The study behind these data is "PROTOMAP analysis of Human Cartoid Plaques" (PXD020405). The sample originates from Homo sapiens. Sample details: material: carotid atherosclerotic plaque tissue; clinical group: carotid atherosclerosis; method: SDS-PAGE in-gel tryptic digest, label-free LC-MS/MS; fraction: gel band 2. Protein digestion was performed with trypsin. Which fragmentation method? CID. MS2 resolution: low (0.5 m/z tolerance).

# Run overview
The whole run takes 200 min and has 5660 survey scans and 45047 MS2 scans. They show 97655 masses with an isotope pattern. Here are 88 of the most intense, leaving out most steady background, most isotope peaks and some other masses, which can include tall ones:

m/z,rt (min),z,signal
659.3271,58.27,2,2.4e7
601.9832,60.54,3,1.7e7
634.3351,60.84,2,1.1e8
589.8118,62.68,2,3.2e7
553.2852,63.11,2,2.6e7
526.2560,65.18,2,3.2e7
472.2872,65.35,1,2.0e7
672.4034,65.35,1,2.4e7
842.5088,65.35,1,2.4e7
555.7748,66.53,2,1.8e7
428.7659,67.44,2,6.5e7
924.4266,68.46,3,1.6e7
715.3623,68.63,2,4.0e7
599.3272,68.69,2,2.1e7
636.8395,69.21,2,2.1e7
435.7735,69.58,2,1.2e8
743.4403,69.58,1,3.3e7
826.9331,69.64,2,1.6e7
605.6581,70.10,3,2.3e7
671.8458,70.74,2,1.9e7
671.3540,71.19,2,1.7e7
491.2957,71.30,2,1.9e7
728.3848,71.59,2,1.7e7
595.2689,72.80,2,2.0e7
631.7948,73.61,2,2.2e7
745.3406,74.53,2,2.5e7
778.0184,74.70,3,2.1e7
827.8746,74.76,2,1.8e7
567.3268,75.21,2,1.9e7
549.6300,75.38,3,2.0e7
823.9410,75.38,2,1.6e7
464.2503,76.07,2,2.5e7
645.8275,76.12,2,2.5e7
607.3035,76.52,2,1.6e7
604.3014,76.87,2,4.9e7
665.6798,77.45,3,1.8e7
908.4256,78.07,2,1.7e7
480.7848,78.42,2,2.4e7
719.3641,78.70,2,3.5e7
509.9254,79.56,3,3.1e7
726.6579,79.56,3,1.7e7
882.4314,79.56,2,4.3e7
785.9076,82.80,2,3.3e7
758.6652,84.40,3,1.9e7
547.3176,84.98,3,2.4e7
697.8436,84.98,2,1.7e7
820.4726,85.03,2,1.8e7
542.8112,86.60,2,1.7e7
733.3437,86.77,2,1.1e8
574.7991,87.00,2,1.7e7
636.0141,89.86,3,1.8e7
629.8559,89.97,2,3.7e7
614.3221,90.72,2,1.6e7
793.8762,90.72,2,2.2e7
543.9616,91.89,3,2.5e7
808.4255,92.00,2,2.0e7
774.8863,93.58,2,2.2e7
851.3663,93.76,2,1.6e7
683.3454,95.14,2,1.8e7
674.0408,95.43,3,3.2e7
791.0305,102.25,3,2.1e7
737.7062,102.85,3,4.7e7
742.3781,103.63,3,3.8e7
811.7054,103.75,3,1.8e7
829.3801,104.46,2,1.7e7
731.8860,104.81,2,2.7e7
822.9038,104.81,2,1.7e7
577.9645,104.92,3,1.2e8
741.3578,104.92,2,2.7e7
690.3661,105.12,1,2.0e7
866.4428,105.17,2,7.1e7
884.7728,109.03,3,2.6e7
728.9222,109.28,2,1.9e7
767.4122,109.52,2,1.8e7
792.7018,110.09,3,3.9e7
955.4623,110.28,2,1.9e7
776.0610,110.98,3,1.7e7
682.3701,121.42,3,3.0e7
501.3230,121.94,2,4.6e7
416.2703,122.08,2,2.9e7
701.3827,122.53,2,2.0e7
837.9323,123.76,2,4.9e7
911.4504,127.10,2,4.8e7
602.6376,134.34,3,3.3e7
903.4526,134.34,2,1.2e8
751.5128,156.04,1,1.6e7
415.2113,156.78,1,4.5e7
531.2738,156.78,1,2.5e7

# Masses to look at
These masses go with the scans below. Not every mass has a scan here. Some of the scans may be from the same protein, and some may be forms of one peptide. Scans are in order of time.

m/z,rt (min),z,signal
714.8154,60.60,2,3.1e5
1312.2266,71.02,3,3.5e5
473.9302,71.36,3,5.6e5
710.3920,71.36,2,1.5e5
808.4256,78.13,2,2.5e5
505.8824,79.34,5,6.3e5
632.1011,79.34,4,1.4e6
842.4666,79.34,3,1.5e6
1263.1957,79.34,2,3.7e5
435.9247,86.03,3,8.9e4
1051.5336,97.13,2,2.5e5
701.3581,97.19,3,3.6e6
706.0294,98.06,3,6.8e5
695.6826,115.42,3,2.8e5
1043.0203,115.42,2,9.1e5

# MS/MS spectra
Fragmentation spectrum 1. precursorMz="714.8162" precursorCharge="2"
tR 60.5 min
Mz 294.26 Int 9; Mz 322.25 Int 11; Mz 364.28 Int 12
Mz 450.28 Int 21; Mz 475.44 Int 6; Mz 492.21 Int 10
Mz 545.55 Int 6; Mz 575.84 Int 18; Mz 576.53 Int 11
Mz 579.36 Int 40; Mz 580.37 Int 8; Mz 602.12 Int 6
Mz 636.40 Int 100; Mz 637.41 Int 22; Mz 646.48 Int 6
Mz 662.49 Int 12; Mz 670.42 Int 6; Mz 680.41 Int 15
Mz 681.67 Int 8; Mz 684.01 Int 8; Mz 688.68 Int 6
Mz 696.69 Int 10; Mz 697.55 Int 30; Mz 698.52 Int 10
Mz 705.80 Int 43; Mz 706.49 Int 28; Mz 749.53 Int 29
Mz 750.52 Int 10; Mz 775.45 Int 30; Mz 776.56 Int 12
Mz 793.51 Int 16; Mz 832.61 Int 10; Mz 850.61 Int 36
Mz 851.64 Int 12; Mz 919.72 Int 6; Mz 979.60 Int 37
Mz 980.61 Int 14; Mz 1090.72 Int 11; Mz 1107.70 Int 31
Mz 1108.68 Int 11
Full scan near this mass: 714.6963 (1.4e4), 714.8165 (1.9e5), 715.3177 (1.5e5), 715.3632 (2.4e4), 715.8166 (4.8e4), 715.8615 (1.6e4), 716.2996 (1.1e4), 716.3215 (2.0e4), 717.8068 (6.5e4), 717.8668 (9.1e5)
Assigned peaks:
mz,ion
364.28,y3 +C(+57.02)GK
492.21,y4 +Q
636.40,y6 +GS
749.53,y7 +I
850.61,y8 +T
979.60,y9 +E
1107.70,y10 +Q
322.25,b2 +C(+71.04)F
450.28,b3 +Q
680.41,b5 +ET
793.51,b6 +I
475.44,y4-NH3
545.55,y10-H2O++
662.49,b5-H2O
775.45,b6-H2O
919.72,b8-H2O
294.26,a2
579.36,y5 or b4
832.61,y8-H2O or b7-H2O
705.80,prec-H2O++
637.41,y6 13C
750.52,y7 13C
776.56,b6-H2O 13C
851.64,y8 13C
980.61,y9 13C
1108.68,y10 13C
Hits:
1. C(+71.04)FQETIGSQC(+57.02)GK (prob. 75%)
2. something unlisted (prob. 25%)
From: Latent-transforming growth factor beta-binding protein 1 (LTBP1, Q14766), if the peptide is right

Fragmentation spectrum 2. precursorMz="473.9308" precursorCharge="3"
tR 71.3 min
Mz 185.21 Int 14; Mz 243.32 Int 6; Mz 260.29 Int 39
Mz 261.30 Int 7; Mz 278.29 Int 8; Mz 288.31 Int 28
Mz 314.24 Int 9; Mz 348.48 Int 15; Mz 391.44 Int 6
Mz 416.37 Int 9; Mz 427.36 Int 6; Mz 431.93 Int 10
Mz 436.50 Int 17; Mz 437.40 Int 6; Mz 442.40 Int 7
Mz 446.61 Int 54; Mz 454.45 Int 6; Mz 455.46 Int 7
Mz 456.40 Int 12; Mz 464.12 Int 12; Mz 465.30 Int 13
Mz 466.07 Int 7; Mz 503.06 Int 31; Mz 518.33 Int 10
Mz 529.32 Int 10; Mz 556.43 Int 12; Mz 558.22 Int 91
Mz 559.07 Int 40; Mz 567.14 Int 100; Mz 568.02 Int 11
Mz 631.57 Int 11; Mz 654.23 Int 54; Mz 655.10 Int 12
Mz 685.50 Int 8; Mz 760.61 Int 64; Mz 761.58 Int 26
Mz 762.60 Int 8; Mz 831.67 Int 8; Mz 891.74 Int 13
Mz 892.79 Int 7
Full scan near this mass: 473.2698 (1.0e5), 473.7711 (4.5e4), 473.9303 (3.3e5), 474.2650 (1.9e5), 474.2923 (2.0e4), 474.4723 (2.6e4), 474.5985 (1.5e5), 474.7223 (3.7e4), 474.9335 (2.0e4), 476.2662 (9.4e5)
Assigned peaks:
mz,ion
558.22,y6
348.48,y7++ +H
891.74,y9 +PV
446.61,y9++
503.06,y10++ +I
567.14,y11++ +Q
654.23,y12++ +C(+71.04)
436.50,y12+++
288.31,b2 +LC(+71.04)
416.37,b3 +Q
529.32,b4 +I
431.93,b7++ +PVH
260.29,a2
559.07,y6 13C
892.79,y9 13C
Hits:
1. LC(+71.04)QIPVHGASVPK (prob. 90%)
From: Latent-transforming growth factor beta-binding protein 1 (LTBP1, Q14766)

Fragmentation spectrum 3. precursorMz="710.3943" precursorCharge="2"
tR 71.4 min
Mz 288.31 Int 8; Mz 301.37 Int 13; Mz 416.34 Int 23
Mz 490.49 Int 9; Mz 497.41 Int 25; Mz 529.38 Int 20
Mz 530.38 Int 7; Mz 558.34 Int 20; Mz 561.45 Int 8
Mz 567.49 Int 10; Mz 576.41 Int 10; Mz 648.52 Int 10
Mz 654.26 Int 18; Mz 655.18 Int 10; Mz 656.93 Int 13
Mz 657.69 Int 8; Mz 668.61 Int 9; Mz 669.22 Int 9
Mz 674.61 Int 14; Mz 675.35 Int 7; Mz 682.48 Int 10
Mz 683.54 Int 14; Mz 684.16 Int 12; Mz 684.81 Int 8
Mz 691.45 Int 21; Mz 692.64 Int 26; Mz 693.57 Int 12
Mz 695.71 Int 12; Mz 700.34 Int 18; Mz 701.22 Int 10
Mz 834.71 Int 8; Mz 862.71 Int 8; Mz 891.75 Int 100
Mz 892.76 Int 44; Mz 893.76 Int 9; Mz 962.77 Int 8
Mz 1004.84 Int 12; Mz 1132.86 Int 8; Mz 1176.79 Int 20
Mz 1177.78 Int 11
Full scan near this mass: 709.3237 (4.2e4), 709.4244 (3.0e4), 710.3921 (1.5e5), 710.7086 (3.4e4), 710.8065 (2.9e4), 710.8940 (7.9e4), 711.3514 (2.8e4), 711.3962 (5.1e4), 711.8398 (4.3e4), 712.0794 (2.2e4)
The same neutral mass as scan 2, in a different charge state and at about the same time. Recurring here: that scan's b2, b3, b4, y6, y9 and y12++.
Assigned peaks:
mz,ion
558.34,y6
695.71,y7 +H
891.75,y9 +PV
1004.84,y10 +I
1132.86,y11 +Q
654.26,y12++ +C(+71.04)
288.31,b2 +LC(+71.04)
416.34,b3 +Q
529.38,b4 +I
862.71,b7 +PVH
1176.79,b11
530.38,b4 13C
892.76,y9 13C
1177.78,b11 13C
Hits:
1. LC(+71.04)QIPVHGASVPK (prob. 90%)
From: Latent-transforming growth factor beta-binding protein 1 (LTBP1, Q14766)

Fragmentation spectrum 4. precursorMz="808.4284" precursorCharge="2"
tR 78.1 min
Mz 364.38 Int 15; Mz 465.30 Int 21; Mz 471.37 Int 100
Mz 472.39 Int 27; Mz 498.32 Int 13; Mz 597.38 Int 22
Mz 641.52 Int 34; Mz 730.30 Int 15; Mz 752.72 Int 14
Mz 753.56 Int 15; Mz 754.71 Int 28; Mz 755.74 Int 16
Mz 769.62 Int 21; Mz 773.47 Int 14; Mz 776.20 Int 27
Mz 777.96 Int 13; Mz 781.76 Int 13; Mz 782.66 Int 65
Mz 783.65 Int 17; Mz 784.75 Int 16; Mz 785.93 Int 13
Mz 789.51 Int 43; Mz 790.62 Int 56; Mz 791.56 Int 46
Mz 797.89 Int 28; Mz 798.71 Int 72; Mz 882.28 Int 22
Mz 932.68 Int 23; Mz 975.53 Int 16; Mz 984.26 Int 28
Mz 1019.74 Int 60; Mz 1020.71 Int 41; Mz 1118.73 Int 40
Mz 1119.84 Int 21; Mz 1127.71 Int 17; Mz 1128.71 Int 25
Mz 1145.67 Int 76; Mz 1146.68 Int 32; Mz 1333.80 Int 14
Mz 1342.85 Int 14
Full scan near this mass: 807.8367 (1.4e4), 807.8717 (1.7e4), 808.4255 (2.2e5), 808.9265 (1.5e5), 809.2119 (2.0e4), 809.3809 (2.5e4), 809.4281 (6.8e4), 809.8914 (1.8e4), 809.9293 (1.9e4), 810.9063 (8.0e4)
Assigned peaks:
mz,ion
471.37,y4
641.52,y6 +GL
769.62,y7 +Q
932.68,y8 +Y
1019.74,y9 +S
1118.73,y10 +V
1333.80,y12 +SQ
498.32,b5
597.38,b6 +V
975.53,b9 +SYQ
1145.67,b11 +GL
1127.71,b11-H2O
1128.71,b11-NH3
472.39,y4 13C
1020.71,y9 13C
1119.84,y10 13C
1146.68,b11 13C
Hits:
1. PGQSQVSYQGLPVQK (prob. 99%)
From: Latent-transforming growth factor beta-binding protein 1 (LTBP1, Q14766)

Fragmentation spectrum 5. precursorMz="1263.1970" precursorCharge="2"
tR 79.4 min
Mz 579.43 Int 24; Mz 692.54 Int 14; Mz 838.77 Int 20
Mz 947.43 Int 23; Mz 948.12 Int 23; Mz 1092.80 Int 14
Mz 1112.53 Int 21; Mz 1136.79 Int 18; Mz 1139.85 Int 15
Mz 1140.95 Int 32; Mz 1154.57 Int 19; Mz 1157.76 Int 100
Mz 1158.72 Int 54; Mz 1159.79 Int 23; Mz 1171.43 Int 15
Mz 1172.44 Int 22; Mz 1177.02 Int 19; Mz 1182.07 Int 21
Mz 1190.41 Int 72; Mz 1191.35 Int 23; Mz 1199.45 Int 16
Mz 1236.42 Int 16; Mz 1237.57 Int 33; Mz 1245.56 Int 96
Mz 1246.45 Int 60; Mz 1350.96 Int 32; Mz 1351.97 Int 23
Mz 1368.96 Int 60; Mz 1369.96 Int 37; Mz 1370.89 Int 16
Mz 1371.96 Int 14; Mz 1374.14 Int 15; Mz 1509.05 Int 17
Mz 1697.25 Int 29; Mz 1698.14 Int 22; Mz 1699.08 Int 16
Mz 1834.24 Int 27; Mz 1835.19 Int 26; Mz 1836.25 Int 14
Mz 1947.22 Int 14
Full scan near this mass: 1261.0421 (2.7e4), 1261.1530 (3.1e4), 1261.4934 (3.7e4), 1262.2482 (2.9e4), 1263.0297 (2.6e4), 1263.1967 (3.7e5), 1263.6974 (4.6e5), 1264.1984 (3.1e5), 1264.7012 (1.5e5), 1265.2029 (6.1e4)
Assigned peaks:
mz,ion
947.43,y9
1157.76,y11 +PL
1509.05,y14 +HTL
1697.25,y16 +ST
1834.24,y17 +H
1947.22,y18 +I
1171.43,y22++
579.43,b6
692.54,b7 +I
1154.57,b11
1368.96,b13 +TL
1112.53,b21++
1140.95,b22++ +G
1190.41,b23++ +V
1139.85,y11-H2O
1136.79,b11-H2O
1350.96,b13-H2O
1158.72,y11 13C
1351.97,b13-H2O 13C
1369.96,b13 13C
1698.14,y16 13C
1835.19,y17 13C
Hits:
1. ALGTHVIHSTHTLPLTVTSQQGVK (prob. 90%)
From: Latent-transforming growth factor beta-binding protein 1 (LTBP1, Q14766)

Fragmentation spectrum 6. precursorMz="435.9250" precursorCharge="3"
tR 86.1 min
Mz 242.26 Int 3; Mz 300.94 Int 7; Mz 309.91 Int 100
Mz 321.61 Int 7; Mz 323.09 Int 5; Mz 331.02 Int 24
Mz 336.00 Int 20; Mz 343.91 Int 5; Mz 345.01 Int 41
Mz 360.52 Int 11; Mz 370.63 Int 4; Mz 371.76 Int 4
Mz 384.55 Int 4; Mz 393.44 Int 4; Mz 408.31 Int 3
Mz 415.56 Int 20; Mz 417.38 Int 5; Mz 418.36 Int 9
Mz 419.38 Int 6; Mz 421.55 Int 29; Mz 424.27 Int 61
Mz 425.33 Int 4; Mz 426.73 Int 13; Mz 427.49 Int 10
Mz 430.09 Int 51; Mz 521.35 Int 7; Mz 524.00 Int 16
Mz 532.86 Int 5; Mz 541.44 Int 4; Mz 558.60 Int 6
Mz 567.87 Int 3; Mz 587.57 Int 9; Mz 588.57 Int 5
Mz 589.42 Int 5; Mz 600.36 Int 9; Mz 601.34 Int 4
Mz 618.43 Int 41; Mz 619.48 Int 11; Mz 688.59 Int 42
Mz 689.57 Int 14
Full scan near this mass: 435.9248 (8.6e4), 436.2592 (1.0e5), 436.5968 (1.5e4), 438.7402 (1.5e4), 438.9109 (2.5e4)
Assigned peaks:
mz,ion
521.35,y4
618.43,y5 +P
309.91,y5++
360.52,y6++ +T
532.86,y9++ +VVF
242.26,b2 +IK
587.57,b5 +VVF
688.59,b6 +T
345.01,b6++
393.44,b7++ +P
417.38,y3-NH3
524.00,y9-H2O++
336.00,b6-H2O++
430.09,prec-H2O+++
619.48,y5 13C
689.57,b6 13C
Hits:
1. IKVVFTPSIC(+71.04)K (prob. 55%)
2. something unlisted (prob. 45%)
From: Latent-transforming growth factor beta-binding protein 1 (LTBP1, Q14766), if the peptide is right

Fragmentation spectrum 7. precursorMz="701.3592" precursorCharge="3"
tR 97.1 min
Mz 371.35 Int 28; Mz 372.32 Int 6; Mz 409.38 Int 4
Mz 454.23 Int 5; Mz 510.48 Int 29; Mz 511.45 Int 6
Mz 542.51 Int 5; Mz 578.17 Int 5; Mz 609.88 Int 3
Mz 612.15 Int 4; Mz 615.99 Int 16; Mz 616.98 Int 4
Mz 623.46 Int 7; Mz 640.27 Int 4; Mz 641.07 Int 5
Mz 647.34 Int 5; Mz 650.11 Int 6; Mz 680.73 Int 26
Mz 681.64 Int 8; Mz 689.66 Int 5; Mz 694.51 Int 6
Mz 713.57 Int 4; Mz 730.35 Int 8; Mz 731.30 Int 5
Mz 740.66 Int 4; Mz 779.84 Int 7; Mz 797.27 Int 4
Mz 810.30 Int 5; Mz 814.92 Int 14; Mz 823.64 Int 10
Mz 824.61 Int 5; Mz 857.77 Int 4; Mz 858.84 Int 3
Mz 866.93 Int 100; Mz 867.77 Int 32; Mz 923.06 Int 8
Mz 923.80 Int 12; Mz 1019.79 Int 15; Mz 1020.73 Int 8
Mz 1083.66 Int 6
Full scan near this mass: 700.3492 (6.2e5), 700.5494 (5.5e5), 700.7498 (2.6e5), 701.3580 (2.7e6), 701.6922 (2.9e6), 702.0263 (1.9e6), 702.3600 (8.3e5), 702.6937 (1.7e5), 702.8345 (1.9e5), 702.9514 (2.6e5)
Assigned peaks:
mz,ion
409.38,y3 +FSR
623.46,y5 +LT
694.51,y6 +A
823.64,y7 +E
1019.79,y9 +PV
866.93,y16++
923.06,y17++ +L
615.99,y17+++
371.35,b3 +C(+57.02)PL
1083.66,b10
542.51,b10++
740.66,b14++
797.27,b15++ +L
510.48,y4 or y9++
372.32,b3 13C
824.61,y7 13C
1020.73,y9 13C
Hits:
1. C(+57.02)PLPGTAKEEPVEALTFSR (prob. 90%)
From: a variant or close relative of Latent-transforming growth factor beta-binding protein 1 (LTBP1, Q14766)

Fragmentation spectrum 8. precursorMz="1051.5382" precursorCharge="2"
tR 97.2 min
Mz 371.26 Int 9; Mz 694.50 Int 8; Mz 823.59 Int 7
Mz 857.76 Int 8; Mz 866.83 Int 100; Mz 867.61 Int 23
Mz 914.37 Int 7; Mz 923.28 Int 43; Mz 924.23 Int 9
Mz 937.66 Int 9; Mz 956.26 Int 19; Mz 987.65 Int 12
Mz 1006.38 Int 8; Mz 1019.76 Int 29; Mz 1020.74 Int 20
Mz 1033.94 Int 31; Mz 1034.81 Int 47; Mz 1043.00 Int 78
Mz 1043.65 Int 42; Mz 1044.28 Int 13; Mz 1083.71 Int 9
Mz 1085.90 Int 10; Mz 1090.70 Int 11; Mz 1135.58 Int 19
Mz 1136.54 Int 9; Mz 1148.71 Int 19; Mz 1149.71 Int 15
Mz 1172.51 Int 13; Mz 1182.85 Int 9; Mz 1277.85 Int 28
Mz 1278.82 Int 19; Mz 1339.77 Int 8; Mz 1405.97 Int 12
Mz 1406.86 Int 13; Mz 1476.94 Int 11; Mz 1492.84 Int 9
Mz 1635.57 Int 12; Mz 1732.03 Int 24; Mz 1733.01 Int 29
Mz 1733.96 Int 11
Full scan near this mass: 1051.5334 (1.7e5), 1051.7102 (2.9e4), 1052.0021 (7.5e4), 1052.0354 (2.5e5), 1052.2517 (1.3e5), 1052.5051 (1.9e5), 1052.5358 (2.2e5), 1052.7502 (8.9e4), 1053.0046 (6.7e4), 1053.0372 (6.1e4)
The same neutral mass as scan 7, in a different charge state and at about the same time. Recurring here: that scan's b3, b10, y6, y7, y9, y16++ and y17++.
Assigned peaks:
mz,ion
694.50,y6
823.59,y7 +E
1019.76,y9 +PV
1148.71,y10 +E
1277.85,y11 +E
1405.97,y12 +K
1476.94,y13 +A
1732.03,y16 +PGT
866.83,y16++
923.28,y17++ +L
371.26,b3 +C(+57.02)PL
1083.71,b10
857.76,y16-H2O++
914.37,y17-H2O++
937.66,b9-NH3
1043.00,prec-H2O++
1020.74,y9 13C
1149.71,y10 13C
1278.82,y11 13C
1406.86,y12 13C
1733.01,y16 13C
Hits:
1. C(+57.02)PLPGTAKEEPVEALTFSR (prob. 99%)
From: a variant or close relative of Latent-transforming growth factor beta-binding protein 1 (LTBP1, Q14766)

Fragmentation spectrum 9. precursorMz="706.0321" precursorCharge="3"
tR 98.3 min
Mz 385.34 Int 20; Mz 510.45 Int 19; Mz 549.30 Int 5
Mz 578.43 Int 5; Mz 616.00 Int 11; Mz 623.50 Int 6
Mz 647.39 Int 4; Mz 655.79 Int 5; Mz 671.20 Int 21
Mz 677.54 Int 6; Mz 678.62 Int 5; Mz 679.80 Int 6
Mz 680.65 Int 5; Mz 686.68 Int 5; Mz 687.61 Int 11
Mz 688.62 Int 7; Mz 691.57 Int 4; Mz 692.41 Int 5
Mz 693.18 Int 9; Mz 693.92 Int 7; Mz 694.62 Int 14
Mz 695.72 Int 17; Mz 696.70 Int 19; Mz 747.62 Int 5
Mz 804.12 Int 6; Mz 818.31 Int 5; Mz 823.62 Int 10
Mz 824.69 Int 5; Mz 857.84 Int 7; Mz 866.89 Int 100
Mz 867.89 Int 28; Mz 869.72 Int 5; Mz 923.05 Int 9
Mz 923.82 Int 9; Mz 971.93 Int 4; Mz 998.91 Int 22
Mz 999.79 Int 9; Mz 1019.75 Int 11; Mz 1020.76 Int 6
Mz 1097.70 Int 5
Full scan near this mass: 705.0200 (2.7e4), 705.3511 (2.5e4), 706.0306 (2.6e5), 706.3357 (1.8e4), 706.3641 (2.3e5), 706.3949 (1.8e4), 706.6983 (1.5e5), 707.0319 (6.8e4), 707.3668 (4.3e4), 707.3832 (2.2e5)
Compared with scan 8, this peptide measures about 14.01 Da heavier. Shared peaks include scan 8's y6, y7, y9, y16++ and y17++. Moved by the same mass: scan 8's b3 to 385.34, b10 to 1097.70.
Assigned peaks:
mz,ion
510.45,y4
623.50,y5 +L
694.62,y6 +A
823.62,y7 +E
1019.75,y9 +PV
818.31,y15++
866.89,y16++ +P
923.05,y17++ +L
616.00,y17+++
385.34,b3 +C(+71.04)PL
1097.70,b10
647.39,b12++ +PV
747.62,b14++ +EA
804.12,b15++ +L
677.54,y6-NH3
824.69,y7 13C
1020.76,y9 13C
Hits:
1. C(+71.04)PLPGTAKEEPVEALTFSR (prob. 75%)
2. something unlisted (prob. 25%)
From: a variant or close relative of Latent-transforming growth factor beta-binding protein 1 (LTBP1, Q14766), if the peptide is right

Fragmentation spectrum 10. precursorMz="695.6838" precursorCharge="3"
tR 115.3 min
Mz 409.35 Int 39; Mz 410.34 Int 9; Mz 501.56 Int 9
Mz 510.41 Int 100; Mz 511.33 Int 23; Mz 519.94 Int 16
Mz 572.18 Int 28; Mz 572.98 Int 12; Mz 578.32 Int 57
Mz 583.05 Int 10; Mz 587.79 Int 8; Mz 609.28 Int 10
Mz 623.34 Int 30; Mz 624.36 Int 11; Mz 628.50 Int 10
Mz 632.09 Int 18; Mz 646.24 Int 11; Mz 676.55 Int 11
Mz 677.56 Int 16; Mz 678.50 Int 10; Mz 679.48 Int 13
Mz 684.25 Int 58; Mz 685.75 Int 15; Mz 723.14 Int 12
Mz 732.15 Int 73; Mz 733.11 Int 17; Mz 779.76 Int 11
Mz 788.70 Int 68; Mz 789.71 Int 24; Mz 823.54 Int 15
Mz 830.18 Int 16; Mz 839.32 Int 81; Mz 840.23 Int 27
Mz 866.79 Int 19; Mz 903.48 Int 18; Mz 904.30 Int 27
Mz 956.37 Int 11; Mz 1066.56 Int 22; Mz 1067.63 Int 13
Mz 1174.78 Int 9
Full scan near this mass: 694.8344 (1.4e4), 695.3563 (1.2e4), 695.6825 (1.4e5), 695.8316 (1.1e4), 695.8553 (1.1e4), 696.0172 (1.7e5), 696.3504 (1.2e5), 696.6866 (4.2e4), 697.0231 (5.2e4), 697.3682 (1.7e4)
Relative to scan 7, this peptide measures about 17.03 Da lighter. The peaks in common include scan 7's y3, y5, y7 and y16++. Shifted by that mass, divided by the ion's charge: that scan's b10 to 1066.56, b14++ to 732.15, b15++ to 788.70.
Assigned peaks:
mz,ion
409.35,y3 +FSR
623.34,y5 +LT
823.54,y7 +EA
866.79,y16++
578.32,y16+++
609.28,b6
1066.56,b10
632.09,b12++ +PV
732.15,b14++ +EA
788.70,b15++ +L
839.32,b16++ +T
956.37,b18++ +FS
676.55,y6-H2O
501.56,y9-H2O++
723.14,b14-H2O++
830.18,b16-H2O++
510.41,y4 or y9++
410.34,y3 13C
624.36,y5 13C
1067.63,b10 13C
Hits:
1. C(+39.99)PLPGTAKEEPVEALTFSR (prob. 70%)
2. something unlisted (prob. 30%)
From: a variant or close relative of Latent-transforming growth factor beta-binding protein 1 (LTBP1, Q14766), if the peptide is right

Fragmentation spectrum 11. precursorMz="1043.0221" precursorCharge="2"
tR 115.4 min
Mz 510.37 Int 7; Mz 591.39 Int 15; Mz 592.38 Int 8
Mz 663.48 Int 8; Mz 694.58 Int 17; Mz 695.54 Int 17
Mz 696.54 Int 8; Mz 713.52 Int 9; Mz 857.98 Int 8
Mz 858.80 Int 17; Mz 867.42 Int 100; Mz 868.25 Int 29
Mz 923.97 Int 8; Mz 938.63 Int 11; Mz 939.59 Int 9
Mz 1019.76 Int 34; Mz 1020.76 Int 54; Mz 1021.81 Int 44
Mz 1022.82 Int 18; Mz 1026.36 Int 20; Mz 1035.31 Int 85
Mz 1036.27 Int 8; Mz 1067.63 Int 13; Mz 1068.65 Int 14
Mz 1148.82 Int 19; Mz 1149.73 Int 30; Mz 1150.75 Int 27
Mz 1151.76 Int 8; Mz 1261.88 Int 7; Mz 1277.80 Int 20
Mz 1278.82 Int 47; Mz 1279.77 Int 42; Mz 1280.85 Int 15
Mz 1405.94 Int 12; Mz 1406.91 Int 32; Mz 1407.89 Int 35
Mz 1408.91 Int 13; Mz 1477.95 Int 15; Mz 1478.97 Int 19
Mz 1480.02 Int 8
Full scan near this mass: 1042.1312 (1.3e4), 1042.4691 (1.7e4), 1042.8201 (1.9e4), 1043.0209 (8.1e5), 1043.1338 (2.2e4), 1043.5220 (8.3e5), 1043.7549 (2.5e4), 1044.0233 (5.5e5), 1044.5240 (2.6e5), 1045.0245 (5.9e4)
Assigned peaks:
mz,ion
510.37,y4
694.58,y6 +AL
1019.76,y9 +PVE
1148.82,y10 +E
1277.80,y11 +E
1405.94,y12 +K
591.39,b6-H2O
Hits:
1. C(+39.99)PLPGTAKEEPVEALTFSR (prob. 35%)
2. something unlisted (prob. 65%)
From: a variant or close relative of Latent-transforming growth factor beta-binding protein 1 (LTBP1, Q14766), if the peptide is right

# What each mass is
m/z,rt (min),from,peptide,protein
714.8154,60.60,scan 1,C(+71.04)FQETIGSQC(+57.02)GK (uncertain),"LTBP1, if the peptide is right"
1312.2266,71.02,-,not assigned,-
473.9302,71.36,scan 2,LC(+71.04)QIPVHGASVPK,LTBP1
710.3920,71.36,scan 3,LC(+71.04)QIPVHGASVPK,LTBP1
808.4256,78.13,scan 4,PGQSQVSYQGLPVQK,LTBP1
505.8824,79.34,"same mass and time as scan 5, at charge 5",ALGTHVIHSTHTLPLTVTSQQGVK,LTBP1
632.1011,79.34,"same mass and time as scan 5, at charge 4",ALGTHVIHSTHTLPLTVTSQQGVK,LTBP1
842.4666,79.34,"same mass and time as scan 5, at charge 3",ALGTHVIHSTHTLPLTVTSQQGVK,LTBP1
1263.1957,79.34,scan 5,ALGTHVIHSTHTLPLTVTSQQGVK,LTBP1
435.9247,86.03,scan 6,IKVVFTPSIC(+71.04)K (uncertain),"LTBP1, if the peptide is right"
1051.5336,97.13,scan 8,C(+57.02)PLPGTAKEEPVEALTFSR,a variant or close relative of LTBP1
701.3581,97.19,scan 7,C(+57.02)PLPGTAKEEPVEALTFSR,a variant or close relative of LTBP1
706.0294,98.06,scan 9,C(+71.04)PLPGTAKEEPVEALTFSR (uncertain),"a variant or close relative of LTBP1, if the peptide is right"
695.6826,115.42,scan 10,C(+39.99)PLPGTAKEEPVEALTFSR (uncertain),"a variant or close relative of LTBP1, if the peptide is right"
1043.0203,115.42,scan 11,C(+39.99)PLPGTAKEEPVEALTFSR (only a guess),"a variant or close relative of LTBP1, if the peptide is right"

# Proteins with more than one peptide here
- Scans 2, 3, 4, 5, 7 and 8: 4 peptides of Latent-transforming growth factor beta-binding protein 1 (LTBP1, Q14766) or of its close relatives. Scans 1, 6, 9, 10 and 11 may belong here too.